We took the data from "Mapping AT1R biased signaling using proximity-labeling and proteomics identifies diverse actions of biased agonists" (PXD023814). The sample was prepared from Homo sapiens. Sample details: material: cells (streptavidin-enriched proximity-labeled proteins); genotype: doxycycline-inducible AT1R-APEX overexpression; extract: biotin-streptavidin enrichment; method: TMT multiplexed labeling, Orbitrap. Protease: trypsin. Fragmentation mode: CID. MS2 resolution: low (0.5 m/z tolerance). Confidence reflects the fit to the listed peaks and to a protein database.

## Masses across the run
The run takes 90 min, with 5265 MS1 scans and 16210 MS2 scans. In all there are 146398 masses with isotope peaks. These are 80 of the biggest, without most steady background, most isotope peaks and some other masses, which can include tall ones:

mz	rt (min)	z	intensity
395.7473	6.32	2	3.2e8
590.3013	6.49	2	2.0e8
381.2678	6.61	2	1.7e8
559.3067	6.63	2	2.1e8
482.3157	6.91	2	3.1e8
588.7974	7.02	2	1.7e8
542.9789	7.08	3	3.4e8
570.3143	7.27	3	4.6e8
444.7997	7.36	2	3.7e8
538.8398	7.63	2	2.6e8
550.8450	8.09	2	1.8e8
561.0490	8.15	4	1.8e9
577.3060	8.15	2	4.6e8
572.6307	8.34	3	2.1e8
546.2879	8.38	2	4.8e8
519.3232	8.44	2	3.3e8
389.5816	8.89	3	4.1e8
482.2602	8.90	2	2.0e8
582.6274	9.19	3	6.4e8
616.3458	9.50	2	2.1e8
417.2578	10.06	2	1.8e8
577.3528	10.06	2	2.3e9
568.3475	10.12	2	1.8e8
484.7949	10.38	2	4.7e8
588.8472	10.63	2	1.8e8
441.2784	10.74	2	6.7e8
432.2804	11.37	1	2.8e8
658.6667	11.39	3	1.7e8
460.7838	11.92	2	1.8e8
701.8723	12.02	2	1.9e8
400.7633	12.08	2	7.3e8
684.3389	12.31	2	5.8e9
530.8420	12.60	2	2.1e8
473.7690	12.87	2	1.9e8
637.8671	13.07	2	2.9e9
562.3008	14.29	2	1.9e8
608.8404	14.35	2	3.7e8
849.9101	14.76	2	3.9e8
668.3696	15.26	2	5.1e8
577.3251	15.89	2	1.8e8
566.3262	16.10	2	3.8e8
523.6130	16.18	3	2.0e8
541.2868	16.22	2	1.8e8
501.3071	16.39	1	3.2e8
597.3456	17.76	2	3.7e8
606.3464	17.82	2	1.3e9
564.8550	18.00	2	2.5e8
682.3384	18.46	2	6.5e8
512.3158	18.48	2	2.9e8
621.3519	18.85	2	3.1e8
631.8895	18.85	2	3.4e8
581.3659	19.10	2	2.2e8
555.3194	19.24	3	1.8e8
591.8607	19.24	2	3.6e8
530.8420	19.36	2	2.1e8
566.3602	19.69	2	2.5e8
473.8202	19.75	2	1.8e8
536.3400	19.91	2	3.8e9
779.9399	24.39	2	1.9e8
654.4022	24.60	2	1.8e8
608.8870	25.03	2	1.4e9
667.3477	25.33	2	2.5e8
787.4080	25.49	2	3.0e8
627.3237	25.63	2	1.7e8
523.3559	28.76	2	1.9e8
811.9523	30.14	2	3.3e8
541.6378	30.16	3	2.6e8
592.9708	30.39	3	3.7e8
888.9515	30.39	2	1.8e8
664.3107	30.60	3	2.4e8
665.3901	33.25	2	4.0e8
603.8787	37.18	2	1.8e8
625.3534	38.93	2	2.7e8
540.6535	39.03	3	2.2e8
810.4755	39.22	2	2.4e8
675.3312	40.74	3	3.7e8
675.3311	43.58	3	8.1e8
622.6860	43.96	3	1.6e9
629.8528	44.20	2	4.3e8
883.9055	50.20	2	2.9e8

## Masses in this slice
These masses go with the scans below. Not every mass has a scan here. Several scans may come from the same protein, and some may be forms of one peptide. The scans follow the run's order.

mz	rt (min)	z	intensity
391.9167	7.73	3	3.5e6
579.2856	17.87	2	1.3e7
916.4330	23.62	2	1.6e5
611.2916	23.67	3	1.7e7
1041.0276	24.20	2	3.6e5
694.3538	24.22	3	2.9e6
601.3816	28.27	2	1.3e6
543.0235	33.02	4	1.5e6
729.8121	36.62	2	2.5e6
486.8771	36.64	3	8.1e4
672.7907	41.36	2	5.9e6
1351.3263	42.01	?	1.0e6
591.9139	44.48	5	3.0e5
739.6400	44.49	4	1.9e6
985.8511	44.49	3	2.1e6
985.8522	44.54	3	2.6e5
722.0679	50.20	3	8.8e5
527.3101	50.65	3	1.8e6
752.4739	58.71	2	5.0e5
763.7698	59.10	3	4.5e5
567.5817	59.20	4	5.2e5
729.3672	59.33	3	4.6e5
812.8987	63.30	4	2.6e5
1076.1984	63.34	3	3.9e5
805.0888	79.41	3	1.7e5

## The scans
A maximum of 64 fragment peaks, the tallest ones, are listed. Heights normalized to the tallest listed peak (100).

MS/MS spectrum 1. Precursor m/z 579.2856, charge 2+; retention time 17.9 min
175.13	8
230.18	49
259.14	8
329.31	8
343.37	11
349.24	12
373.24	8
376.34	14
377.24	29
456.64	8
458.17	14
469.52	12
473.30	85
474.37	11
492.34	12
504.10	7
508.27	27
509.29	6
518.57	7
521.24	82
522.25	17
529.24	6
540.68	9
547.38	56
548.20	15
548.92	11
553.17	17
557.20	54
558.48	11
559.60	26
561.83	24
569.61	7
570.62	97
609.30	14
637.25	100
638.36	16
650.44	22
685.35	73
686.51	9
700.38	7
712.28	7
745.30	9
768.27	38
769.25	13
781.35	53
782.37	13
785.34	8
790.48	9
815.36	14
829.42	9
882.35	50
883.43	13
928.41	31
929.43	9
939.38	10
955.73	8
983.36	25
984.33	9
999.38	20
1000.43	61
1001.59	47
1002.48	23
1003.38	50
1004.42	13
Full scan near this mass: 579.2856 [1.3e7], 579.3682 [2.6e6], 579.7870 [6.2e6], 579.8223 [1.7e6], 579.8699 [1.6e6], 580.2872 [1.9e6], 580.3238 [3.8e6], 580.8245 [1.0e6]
Marked peaks: 175.13 = y1 +R | 521.24 = y4 +MNT | 650.44 = y5 +E | 781.35 = y6 +M | 377.24 = b1 +(+229.16)-F | 508.27 = b2 +M | 637.25 = b3 +E | 768.27 = b4 +M | 882.35 = b5 +N | 983.36 = b6 +T | 259.14 = y2-17 | 373.24 = y3-17 | 504.10 = y4-17 | 349.24 = a1 | 609.30 = a3 | 570.62 = prec-18^2 | 509.29 = b2+i | 522.25 = y4+i | 638.36 = b3+i | 769.25 = b4+i | 782.37 = y6+i | 883.43 = b5+i | 984.33 = b6+i
Peptide: (+229.16)-FMEMNTR
Match confidence: secure
From: Methylcrotonoyl-CoA carboxylase subunit alpha, mitochondrial (MCCC1, Q96RQ3)

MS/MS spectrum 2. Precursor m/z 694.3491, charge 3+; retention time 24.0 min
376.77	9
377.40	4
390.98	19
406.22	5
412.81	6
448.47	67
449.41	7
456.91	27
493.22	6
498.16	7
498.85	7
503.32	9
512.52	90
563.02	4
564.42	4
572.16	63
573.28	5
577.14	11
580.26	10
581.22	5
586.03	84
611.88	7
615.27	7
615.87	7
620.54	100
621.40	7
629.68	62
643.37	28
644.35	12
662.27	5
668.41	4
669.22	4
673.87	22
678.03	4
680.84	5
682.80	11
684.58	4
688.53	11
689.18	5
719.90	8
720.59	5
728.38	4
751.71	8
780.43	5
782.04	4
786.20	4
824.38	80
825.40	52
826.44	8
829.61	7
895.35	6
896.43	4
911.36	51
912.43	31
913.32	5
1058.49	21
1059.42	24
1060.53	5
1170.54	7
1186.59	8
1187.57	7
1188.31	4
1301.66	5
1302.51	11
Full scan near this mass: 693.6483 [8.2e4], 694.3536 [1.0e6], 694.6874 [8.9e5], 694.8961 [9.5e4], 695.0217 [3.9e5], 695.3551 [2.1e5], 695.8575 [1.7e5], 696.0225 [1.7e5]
Marked peaks: 406.22 = y4 | 493.22 = y5 +S | 580.26 = y6 +S | 824.38 = y8 +PF | 412.81 = y8^2 | 911.36 = y9 +S | 1058.49 = y10 +F | 1186.59 = y11 +Q | 1301.66 = y12 +D | 719.90 = y13^2 +H | 643.37 = b4 | 780.43 = b5 +H | 390.98 = b5^2 | 895.35 = b6 +D | 448.47 = b6^2 | 512.52 = b7^2 +Q | 1170.54 = b8 +F | 586.03 = b8^2 | 629.68 = b9^2 +S | 678.03 = b10^2 +P | 620.54 = b9-18^2 | 577.14 = b8-18^2 or b8-17^2 | 688.53 = prec-18^3 | 581.22 = y6+i | 644.35 = b4+i | 825.40 = y8+i | 896.43 = b6+i | 912.43 = y9+i | 1187.57 = y11+i
Peptide: (+229.16)-TLQAHDQFSPFSSSSGR
Match confidence: secure
From: Methylcrotonoyl-CoA carboxylase subunit alpha, mitochondrial (MCCC1, Q96RQ3)

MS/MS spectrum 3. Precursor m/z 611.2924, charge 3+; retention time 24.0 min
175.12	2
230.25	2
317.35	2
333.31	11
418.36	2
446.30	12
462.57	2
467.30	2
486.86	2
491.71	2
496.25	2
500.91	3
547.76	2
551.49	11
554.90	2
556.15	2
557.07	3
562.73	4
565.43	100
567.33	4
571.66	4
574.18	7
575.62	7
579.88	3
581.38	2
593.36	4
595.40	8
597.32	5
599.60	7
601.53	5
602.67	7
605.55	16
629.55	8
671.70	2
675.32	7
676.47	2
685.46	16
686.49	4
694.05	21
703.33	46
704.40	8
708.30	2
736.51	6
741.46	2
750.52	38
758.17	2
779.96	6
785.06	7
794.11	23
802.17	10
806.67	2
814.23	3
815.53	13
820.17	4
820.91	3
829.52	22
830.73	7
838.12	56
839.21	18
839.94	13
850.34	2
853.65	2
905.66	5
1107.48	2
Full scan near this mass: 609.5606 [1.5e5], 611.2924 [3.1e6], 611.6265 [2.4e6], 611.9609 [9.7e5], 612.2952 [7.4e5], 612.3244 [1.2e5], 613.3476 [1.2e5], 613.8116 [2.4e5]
Marked peaks: 175.12 = y1 +R | 333.31 = y3 +SA | 694.05 = y11^2 | 446.30 = b2 +(+229.16)-SE | 574.18 = b3 +Q | 850.34 = b5 +EF | 750.52 = b10^2 | 794.11 = b11^2 +S | 829.52 = b12^2 +A | 785.06 = b11-18^2 | 565.43 = y9^2 or b7^2 | 703.33 = y6 or b4 | 605.55 = prec-18^3
Peptide: (+229.16)-SEQEFQEQLESAR with a sodium ion in place of a proton (+21.982 Da) (unlocalised)
Match confidence: probable
From: Methylcrotonoyl-CoA carboxylase subunit alpha, mitochondrial (MCCC1, Q96RQ3)

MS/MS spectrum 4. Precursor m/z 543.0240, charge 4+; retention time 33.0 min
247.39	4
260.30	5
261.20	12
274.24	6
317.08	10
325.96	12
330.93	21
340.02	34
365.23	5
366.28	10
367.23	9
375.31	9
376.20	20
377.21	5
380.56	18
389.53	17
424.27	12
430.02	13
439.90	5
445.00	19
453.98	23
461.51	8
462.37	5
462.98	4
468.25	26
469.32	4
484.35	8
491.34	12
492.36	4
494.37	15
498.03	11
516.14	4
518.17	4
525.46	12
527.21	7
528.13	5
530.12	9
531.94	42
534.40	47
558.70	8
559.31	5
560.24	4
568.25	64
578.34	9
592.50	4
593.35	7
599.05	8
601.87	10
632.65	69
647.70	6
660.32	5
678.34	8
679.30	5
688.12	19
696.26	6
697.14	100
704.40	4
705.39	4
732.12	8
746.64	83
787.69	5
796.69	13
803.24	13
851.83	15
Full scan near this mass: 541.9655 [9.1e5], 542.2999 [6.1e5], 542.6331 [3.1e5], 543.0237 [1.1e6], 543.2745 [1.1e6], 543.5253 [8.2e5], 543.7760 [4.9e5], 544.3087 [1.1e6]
Marked peaks: 376.20 = y1 +K(+229.16) | 491.34 = y2 +D | 578.34 = y3 +S | 494.37 = y6^2 +EE(+21.98)E | 558.70 = y7^2 +E | 632.65 = y8^2 +F | 697.14 = y9^2 +E | 746.64 = y10^2 +V | 803.24 = y11^2 +L | 851.83 = y12^2 +P | 468.25 = b2 +(+229.16)-HT | 678.34 = b4 +PL | 340.02 = b4^2 | 389.53 = b5^2 +V | 453.98 = b6^2 +E | 527.21 = b7^2 +F | 732.12 = b10^2 +EEE(+21.98) | 796.69 = b11^2 +E | 660.32 = b4-18 | 377.21 = y1+i | 469.32 = b2+i | 492.36 = y2+i | 679.30 = b4+i
Peptide: (+229.16)-HTPLVEFEEEESDK(+229.16) + a sodium ion in place of a proton (+21.982 Da) (site open)
Match confidence: probable
From: Methylcrotonoyl-CoA carboxylase subunit alpha, mitochondrial (MCCC1, Q96RQ3)

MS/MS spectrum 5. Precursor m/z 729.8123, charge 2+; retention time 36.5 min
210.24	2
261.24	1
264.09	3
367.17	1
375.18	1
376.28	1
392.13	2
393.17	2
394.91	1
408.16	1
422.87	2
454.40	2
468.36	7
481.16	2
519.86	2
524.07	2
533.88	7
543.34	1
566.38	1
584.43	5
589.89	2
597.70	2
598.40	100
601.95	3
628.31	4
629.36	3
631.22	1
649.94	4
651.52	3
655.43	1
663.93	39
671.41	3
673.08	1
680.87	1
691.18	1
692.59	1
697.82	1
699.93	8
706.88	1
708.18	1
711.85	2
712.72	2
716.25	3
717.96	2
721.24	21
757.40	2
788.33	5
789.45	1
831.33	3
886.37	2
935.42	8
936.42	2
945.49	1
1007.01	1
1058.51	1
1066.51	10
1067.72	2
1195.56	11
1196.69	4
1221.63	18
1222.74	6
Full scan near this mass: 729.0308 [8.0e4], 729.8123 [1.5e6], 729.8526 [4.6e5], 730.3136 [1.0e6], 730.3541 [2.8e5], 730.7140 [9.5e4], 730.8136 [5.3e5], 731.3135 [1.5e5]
Marked peaks: 264.09 = y2 +MN | 524.07 = y4 +ME | 831.33 = y6 +C(+57.02)F | 628.31 = b3 +(+229.16)-HNF | 788.33 = b4 +C(+57.02) | 935.42 = b5 +F | 468.36 = b5^2 | 1066.51 = b6 +M | 1195.56 = b7 +E | 598.40 = b7^2 | 663.93 = b8^2 +M | 789.45 = b4+i | 936.42 = b5+i | 1196.69 = b7+i
Peptide: (+229.16)-HNFC(+57.02)FMEMN
Match confidence: secure
From: Methylcrotonoyl-CoA carboxylase subunit alpha, mitochondrial (MCCC1, Q96RQ3)

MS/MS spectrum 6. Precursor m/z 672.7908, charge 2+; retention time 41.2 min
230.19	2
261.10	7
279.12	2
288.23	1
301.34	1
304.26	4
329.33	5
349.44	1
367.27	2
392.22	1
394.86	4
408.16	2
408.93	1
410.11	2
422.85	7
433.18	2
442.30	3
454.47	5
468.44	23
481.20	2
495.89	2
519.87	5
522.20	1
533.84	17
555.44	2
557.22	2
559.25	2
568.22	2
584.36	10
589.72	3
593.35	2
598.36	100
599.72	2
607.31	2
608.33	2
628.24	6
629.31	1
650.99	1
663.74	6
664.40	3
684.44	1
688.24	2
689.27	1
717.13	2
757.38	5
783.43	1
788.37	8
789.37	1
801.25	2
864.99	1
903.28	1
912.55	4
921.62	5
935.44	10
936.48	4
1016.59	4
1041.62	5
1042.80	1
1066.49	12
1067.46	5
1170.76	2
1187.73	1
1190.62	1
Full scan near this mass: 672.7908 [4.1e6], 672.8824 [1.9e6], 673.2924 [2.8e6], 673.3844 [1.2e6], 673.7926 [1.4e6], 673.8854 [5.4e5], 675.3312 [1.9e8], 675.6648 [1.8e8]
Relative to scan 5, this peptide measures about 114.04 Da lighter. The peaks in common include scan 5's b3, b4, b5, b5^2, b6 and b7^2. Shifted by that mass: scan 5's y4 to 410.11 (y3 here), y6 to 717.13 (y5 here).
Marked peaks: 279.12 = y2 +EM | 410.11 = y3 +M | 717.13 = y5 +C(+57.02)F | 628.24 = b3 +(+229.16)-HNF | 788.37 = b4 +C(+57.02) | 935.44 = b5 +F | 468.44 = b5^2 | 1066.49 = b6 +M | 533.84 = b6^2 | 598.36 = b7^2 +E | 261.10 = y2-18 | 663.74 = prec-18^2 | 629.31 = b3+i | 789.37 = b4+i | 936.48 = b5+i | 1067.46 = b6+i
Peptide: (+229.16)-HNFC(+57.02)FMEM
Match confidence: secure
From: Methylcrotonoyl-CoA carboxylase subunit alpha, mitochondrial (MCCC1, Q96RQ3)

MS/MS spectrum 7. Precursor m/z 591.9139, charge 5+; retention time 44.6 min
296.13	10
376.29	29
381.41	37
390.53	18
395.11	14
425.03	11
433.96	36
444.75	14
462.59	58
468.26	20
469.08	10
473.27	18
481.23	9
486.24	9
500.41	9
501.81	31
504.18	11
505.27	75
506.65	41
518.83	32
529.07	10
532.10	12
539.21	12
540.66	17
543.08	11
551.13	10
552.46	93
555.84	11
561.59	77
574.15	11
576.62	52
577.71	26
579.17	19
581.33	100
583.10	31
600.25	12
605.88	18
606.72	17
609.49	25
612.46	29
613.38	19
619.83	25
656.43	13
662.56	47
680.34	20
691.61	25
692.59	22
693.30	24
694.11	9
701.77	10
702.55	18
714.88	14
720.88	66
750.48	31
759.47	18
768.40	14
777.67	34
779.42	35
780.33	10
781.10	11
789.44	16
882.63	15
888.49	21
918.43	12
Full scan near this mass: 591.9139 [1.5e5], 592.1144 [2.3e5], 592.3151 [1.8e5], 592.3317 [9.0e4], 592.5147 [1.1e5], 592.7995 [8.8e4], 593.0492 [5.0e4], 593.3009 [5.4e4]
Marked peaks: 376.29 = y1 +K(+229.16) | 505.27 = y2 +E | 561.59 = y8^2 | 680.34 = b4 | 779.42 = b5 +V | 777.67 = b13^2 | 882.63 = b15^2 +PL | 780.33 = b5+i
Peptide: (+229.16)-YLSSVSSQETQGGPLAPM(+15.99)TGTIEK(+229.16)
Match confidence: probable
From: Methylcrotonoyl-CoA carboxylase subunit alpha, mitochondrial (MCCC1, Q96RQ3)

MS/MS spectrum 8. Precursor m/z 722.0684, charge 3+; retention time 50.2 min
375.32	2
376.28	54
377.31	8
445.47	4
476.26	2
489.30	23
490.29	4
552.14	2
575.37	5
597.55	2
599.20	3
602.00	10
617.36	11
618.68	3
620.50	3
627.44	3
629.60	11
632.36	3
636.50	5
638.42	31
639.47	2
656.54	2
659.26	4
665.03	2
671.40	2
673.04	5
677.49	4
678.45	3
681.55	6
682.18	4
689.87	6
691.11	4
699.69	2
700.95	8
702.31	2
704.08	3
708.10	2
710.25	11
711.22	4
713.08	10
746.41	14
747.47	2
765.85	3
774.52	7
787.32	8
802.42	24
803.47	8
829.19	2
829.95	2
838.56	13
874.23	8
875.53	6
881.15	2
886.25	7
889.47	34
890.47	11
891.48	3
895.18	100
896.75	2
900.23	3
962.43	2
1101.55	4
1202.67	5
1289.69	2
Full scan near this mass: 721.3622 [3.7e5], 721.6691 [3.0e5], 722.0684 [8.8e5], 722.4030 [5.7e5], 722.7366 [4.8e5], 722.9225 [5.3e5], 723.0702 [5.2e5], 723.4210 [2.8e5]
Marked peaks: 376.28 = y1 +K(+229.16) | 489.30 = y2 +I | 617.36 = y3 +Q | 746.41 = y4 +E | 875.53 = y5 +E | 962.43 = y6 +S | 638.42 = y9^2 +PDT | 476.26 = b2 +(+229.16)-VF | 575.37 = b3 +V | 632.36 = b4 +G | 802.42 = b6 +GL | 889.47 = b7 +S | 1101.55 = b9 +PD | 1202.67 = b10 +T | 602.00 = b10^2 | 1289.69 = b11 +S | 710.25 = b12^2 +E | 838.56 = b14^2 +EQ | 895.18 = b15^2 +I | 671.40 = b5-18 | 700.95 = b12-18^2 | 629.60 = y9-18^2 or y9-17^2 | 377.31 = y1+i | 490.29 = y2+i | 747.47 = y4+i | 803.47 = b6+i | 890.47 = b7+i
Peptide: (+229.16)-VFVGGLSPDTSEEQIK(+229.16)
Match confidence: secure
From: Heterogeneous nuclear ribonucleoprotein D-like (HNRNPDL, O14979)

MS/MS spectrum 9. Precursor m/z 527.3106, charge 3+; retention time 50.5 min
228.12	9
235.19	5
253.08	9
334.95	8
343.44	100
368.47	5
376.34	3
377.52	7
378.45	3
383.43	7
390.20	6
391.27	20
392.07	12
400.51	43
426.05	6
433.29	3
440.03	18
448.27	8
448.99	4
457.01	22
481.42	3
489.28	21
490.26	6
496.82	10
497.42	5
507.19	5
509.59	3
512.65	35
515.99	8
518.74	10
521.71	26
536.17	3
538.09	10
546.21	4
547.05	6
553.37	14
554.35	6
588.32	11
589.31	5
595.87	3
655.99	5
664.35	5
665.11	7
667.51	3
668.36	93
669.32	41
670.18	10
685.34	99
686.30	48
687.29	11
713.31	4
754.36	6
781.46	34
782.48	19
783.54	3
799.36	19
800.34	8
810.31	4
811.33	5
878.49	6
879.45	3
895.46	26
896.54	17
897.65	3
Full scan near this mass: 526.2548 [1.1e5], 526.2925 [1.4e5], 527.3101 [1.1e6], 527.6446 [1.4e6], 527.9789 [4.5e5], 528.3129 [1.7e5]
Marked peaks: 253.08 = y2 +PH | 390.20 = y3 +H | 489.28 = y4 +V | 588.32 = y5 +V | 685.34 = y6 +P | 799.36 = y7 +N | 400.51 = y7^2 | 457.01 = y8^2 +I | 553.37 = b3 +(+229.16)-LPL | 668.36 = b4 +D | 781.46 = b5 +I | 895.46 = b6 +N | 496.82 = b7^2 +P | 595.87 = b9^2 +VV | 664.35 = b10^2 +H | 878.49 = b6-17 | 343.44 = y6^2 or y9^3 | 391.27 = b5^2 or y7-18^2 | 490.26 = y4+i | 554.35 = b3+i | 589.31 = y5+i | 669.32 = b4+i | 686.30 = y6+i | 782.48 = b5+i | 800.34 = y7+i | 879.45 = b6-17+i | 896.54 = b6+i
Peptide: (+229.16)-LPLDINPVVHPH
Match confidence: secure
From: Tubulin--tyrosine ligase-like protein 12 (TTLL12, Q14166)

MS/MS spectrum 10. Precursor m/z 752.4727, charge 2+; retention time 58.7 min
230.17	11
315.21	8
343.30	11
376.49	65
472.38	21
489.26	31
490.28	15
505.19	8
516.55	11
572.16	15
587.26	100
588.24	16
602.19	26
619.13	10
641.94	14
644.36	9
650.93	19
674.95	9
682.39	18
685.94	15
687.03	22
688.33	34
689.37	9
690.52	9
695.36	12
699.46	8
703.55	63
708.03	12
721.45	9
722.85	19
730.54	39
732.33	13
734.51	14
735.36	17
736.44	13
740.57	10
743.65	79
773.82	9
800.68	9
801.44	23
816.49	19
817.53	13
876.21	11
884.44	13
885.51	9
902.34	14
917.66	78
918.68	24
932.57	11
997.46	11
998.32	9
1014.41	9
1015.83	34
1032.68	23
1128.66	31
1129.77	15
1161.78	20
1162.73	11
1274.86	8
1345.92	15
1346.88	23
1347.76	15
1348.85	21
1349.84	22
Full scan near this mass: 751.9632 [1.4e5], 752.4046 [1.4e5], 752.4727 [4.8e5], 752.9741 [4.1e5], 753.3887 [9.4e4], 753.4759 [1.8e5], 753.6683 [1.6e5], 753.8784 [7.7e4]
Marked peaks: 376.49 = y1 +K(+229.16) | 489.26 = y2 +I | 703.55 = y4 +TL | 816.49 = y5 +I | 917.66 = y6 +T | 1032.68 = y7 +D | 1161.78 = y8 +E | 343.30 = b1 +(+229.16)-L | 472.38 = b2 +E | 587.26 = b3 +D | 688.33 = b4 +T | 801.44 = b5 +I | 902.34 = b6 +T | 1015.83 = b7 +L | 1128.66 = b8 +I | 884.44 = b6-18 | 997.46 = b7-18 | 315.21 = a1 | 743.65 = prec-18^2 | 588.24 = b3+i | 689.37 = b4+i | 817.53 = y5+i | 885.51 = b6-18+i | 918.68 = y6+i | 998.32 = b7-18+i | 1129.77 = b8+i | 1162.73 = y8+i
Peptide: (+229.16)-LEDTITLIK(+229.16)
Match confidence: secure
From: Protein arginine N-methyltransferase 3 (PRMT3, O60678)

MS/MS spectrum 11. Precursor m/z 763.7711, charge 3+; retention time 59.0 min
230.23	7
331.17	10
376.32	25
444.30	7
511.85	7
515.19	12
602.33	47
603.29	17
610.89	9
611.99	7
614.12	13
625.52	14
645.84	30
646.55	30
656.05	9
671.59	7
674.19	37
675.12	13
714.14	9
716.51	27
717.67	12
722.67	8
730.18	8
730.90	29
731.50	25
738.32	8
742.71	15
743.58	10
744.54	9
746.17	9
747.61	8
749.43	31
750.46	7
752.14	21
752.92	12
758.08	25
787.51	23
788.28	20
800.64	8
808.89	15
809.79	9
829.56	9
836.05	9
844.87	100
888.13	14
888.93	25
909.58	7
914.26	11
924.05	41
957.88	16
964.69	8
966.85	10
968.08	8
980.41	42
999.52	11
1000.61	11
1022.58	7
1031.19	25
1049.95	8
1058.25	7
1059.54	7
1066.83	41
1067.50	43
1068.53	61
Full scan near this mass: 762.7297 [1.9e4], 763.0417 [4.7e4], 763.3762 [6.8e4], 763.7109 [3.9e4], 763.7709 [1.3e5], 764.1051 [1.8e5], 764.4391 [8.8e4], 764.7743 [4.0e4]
Marked peaks: -
Peptide: unidentified

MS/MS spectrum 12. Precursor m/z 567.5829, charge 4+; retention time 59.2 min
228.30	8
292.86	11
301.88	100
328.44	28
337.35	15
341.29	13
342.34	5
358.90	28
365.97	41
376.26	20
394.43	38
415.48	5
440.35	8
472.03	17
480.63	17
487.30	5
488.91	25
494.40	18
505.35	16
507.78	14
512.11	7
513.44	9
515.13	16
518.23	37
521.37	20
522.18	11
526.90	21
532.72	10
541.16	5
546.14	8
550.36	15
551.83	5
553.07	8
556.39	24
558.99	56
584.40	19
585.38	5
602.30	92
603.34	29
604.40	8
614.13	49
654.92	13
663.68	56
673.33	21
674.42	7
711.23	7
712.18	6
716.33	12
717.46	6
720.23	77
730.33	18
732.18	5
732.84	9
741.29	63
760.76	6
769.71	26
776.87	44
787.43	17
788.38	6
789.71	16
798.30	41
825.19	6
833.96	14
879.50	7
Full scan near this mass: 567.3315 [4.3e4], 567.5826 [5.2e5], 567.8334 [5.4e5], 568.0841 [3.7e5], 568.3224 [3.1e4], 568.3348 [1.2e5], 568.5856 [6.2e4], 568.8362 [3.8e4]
Marked peaks: 376.26 = y1 +K(+229.16) | 505.35 = y2 +E | 716.33 = y4 +NP | 358.90 = y4^2 | 521.37 = y7^2 +VLL | 741.29 = y11^2 | 769.71 = y12^2 +G | 798.30 = y13^2 +G | 673.33 = b5 | 730.33 = b6 +G | 787.43 = b7 +G | 614.13 = b11^2 | 663.68 = b12^2 +V | 720.23 = b13^2 +L | 776.87 = b14^2 +L | 301.88 = y3^2 or b4^2 | 584.40 = b4-18 or y3-18 | 602.30 = y3 or b4 | 833.96 = y14^2 or b15^2 | 674.42 = b5+i | 717.46 = y4+i | 788.38 = b7+i
Peptide: (+229.16)-TLASAGGPDNLVLLNPEK(+229.16)
Match confidence: secure
From: Alpha-adducin (ADD1, P35611)

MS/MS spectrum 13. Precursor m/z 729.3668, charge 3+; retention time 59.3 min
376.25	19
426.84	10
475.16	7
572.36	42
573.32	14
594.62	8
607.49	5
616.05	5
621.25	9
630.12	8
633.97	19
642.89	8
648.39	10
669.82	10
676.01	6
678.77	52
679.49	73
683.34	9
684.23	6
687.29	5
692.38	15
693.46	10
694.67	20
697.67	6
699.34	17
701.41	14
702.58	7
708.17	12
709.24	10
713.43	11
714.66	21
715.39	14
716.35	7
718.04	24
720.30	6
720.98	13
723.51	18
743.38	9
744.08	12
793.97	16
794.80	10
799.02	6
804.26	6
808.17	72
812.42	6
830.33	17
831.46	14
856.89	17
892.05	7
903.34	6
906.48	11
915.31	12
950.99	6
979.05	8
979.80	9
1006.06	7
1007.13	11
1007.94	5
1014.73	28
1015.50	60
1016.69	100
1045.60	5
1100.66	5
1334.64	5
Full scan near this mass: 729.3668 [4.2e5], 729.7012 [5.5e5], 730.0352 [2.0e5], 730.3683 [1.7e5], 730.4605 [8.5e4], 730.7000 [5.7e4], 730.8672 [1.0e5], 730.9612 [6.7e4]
Marked peaks: 376.25 = y1 +K(+229.16) | 572.36 = y3 +PV | 701.41 = y4 +E | 830.33 = y5 +E | 678.77 = b9^2 | 743.38 = b10^2 +E | 808.17 = b11^2 +E | 683.34 = y4-18 | 812.42 = y5-18 | 669.82 = b9-18^2 | 799.02 = b11-18^2 | 713.43 = a4 | 573.32 = y3+i | 702.58 = y4+i
Peptide: (+229.16)-GFC(+57.02)FITYTDEEPVK(+229.16) with a sodium ion in place of a proton (+21.982 Da) (unlocalised)
Match confidence: uncertain
From: Heterogeneous nuclear ribonucleoprotein D-like (HNRNPDL, O14979), if the peptide is right

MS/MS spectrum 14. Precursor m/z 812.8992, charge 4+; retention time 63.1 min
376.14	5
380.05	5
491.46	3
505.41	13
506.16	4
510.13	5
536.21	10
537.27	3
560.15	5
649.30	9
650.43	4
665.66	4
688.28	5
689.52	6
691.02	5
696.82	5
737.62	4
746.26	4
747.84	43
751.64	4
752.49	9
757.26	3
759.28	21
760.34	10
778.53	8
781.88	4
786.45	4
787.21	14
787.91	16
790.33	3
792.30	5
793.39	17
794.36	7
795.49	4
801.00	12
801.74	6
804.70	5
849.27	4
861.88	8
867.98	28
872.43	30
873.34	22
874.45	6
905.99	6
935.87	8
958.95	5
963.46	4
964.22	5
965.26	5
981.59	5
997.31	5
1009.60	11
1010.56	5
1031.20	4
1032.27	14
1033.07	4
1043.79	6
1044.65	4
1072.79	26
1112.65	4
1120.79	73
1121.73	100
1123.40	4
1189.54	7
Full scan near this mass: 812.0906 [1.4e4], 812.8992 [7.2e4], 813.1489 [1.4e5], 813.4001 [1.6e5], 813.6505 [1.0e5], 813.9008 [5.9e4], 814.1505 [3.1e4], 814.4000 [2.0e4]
Marked peaks: 376.14 = y1 +K(+229.16) | 536.21 = y2 +C(+57.02) | 649.30 = y3 +L | 861.88 = y12^2 | 963.46 = y14^2 +GF | 1120.79 = y17^2 +PGC(+57.02) | 560.15 = b4 | 688.28 = b5 +Q | 759.28 = b6 +A | 872.43 = b7 +I | 1009.60 = b8 +H | 505.41 = b8^2 | 537.27 = y2+i | 650.43 = y3+i | 760.34 = b6+i | 1010.56 = b8+i
Peptide: (+229.16)-TSAAQAIHPGC(+57.02)GFLSENMEFAELC(+57.02)K(+229.16) with a sodium ion in place of a proton (+21.982 Da); the site is not settled
Match confidence: probable
From: Methylcrotonoyl-CoA carboxylase subunit alpha, mitochondrial (MCCC1, Q96RQ3)

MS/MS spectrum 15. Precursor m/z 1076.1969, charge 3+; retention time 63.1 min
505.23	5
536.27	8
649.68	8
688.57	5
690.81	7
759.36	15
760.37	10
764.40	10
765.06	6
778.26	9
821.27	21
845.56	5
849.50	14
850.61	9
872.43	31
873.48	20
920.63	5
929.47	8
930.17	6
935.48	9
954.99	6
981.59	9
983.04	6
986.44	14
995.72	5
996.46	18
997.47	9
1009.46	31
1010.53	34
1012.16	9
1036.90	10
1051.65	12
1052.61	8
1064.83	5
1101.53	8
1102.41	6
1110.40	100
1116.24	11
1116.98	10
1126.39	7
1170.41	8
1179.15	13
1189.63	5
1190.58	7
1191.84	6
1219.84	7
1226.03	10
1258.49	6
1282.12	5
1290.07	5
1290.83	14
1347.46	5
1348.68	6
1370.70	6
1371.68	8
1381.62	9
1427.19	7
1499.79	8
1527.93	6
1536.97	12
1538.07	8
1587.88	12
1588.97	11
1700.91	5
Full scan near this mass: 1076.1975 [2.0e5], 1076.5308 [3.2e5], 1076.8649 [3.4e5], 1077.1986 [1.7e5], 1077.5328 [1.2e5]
Against scan 14, the neutral mass is about 22.00 Da lighter. The peaks in common include scan 14's b6, b7, b8, b8^2 and y2.
Marked peaks: 536.27 = y2 +C(+57.02)K(+229.16) | 778.26 = y4 +EL | 849.50 = y5 +A | 996.46 = y6 +F | 1370.70 = y9 +NME | 1499.79 = y10 +E | 759.36 = b6 | 872.43 = b7 +I | 1009.46 = b8 +H | 505.23 = b8^2 | 690.81 = b12^2 | 764.40 = b13^2 +F | 821.27 = b14^2 +L | 986.44 = b17^2 +SEN | 1051.65 = b18^2 +M | 1116.24 = b19^2 +E | 1189.63 = b20^2 +F | 1290.07 = b22^2 +AE | 981.59 = a8 | 1226.03 = y19-17^2 or y19-18^2 | 873.48 = b7+i | 997.47 = y6+i
Peptide: (+229.16)-TSAAQAIHPGC(+57.02)GFLSENMEFAELC(+57.02)K(+229.16)
Match confidence: secure
From: Methylcrotonoyl-CoA carboxylase subunit alpha, mitochondrial (MCCC1, Q96RQ3)

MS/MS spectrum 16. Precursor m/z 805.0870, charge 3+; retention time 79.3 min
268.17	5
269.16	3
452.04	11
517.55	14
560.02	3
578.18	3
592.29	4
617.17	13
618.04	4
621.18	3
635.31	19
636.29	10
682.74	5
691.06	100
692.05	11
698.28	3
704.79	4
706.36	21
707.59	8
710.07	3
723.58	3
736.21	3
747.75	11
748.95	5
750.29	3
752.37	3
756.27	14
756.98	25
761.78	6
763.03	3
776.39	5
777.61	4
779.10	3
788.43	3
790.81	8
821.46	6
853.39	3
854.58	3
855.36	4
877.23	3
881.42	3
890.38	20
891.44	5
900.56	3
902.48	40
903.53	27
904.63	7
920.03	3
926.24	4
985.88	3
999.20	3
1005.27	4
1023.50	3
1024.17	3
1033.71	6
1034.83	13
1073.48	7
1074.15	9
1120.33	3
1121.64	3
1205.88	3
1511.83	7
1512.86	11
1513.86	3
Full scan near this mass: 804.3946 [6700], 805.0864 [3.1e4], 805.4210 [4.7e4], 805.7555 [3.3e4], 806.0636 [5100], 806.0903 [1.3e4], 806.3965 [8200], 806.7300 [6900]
Marked peaks: 635.31 = y6 | 902.48 = y9 +PVA | 452.04 = y9^2 | 517.55 = y10^2 +M | 704.79 = y13^2 +NNF | 821.46 = b5 | 691.06 = b10^2 | 756.27 = b11^2 +M | 1023.50 = b17^2 | 706.36 = y7 or b4 | 890.38 = b14^2 or a6 | 636.29 = y6+i | 903.53 = y9+i
Peptide: (+229.16)-IYAEDPSNNFMPVAGPLVHL
Match confidence: probable
From: Methylcrotonoyl-CoA carboxylase subunit alpha, mitochondrial (MCCC1, Q96RQ3)

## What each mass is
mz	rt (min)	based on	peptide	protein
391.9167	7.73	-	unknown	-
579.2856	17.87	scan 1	(+229.16)-FMEMNTR	MCCC1
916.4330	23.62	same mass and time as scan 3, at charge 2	(+229.16)-SEQEFQEQLESAR with a sodium ion in place of a proton (+21.982 Da) (unlocalised)	MCCC1
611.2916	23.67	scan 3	(+229.16)-SEQEFQEQLESAR, carrying a sodium ion in place of a proton (+21.982 Da) at an undetermined site	MCCC1
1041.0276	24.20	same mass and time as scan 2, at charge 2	(+229.16)-TLQAHDQFSPFSSSSGR	MCCC1
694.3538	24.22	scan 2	(+229.16)-TLQAHDQFSPFSSSSGR	MCCC1
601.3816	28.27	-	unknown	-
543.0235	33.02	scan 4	(+229.16)-HTPLVEFEEEESDK(+229.16) with a sodium ion in place of a proton (+21.982 Da); the site is not settled	MCCC1
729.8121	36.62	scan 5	(+229.16)-HNFC(+57.02)FMEMN	MCCC1
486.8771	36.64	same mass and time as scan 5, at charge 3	(+229.16)-HNFC(+57.02)FMEMN	MCCC1
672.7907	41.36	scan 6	(+229.16)-HNFC(+57.02)FMEM	MCCC1
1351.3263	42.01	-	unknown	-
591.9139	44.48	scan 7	(+229.16)-YLSSVSSQETQGGPLAPM(+15.99)TGTIEK(+229.16)	MCCC1
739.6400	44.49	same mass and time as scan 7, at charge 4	(+229.16)-YLSSVSSQETQGGPLAPM(+15.99)TGTIEK(+229.16)	MCCC1
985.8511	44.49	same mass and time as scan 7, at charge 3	(+229.16)-YLSSVSSQETQGGPLAPM(+15.99)TGTIEK(+229.16)	MCCC1
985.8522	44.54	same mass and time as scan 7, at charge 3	(+229.16)-YLSSVSSQETQGGPLAPM(+15.99)TGTIEK(+229.16)	MCCC1
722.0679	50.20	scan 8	(+229.16)-VFVGGLSPDTSEEQIK(+229.16)	HNRNPDL
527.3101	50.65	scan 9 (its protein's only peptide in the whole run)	(+229.16)-LPLDINPVVHPH	TTLL12 (rests on one peptide)
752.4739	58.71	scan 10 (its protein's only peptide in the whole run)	(+229.16)-LEDTITLIK(+229.16)	PRMT3 (rests on one peptide)
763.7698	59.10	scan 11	unknown	-
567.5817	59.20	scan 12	(+229.16)-TLASAGGPDNLVLLNPEK(+229.16)	ADD1
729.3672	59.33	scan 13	(+229.16)-GFC(+57.02)FITYTDEEPVK(+229.16), carrying a sodium ion in place of a proton (+21.982 Da) at an undetermined site (only a guess)	HNRNPDL, if the peptide is right
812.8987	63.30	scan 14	(+229.16)-TSAAQAIHPGC(+57.02)GFLSENMEFAELC(+57.02)K(+229.16), carrying a sodium ion in place of a proton (+21.982 Da) at an undetermined site	MCCC1
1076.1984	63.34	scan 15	(+229.16)-TSAAQAIHPGC(+57.02)GFLSENMEFAELC(+57.02)K(+229.16)	MCCC1
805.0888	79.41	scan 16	(+229.16)-IYAEDPSNNFMPVAGPLVHL	MCCC1

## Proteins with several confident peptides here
- Scans 1, 2, 3, 4, 5, 6, 7, 14, 15 and 16: 9 peptides of Methylcrotonoyl-CoA carboxylase subunit alpha, mitochondrial (MCCC1, Q96RQ3). These scans cover residues 119-143, 220-232, 329-339, 386-405, 527-543, 636-659 and 708-721 of its 725 residues.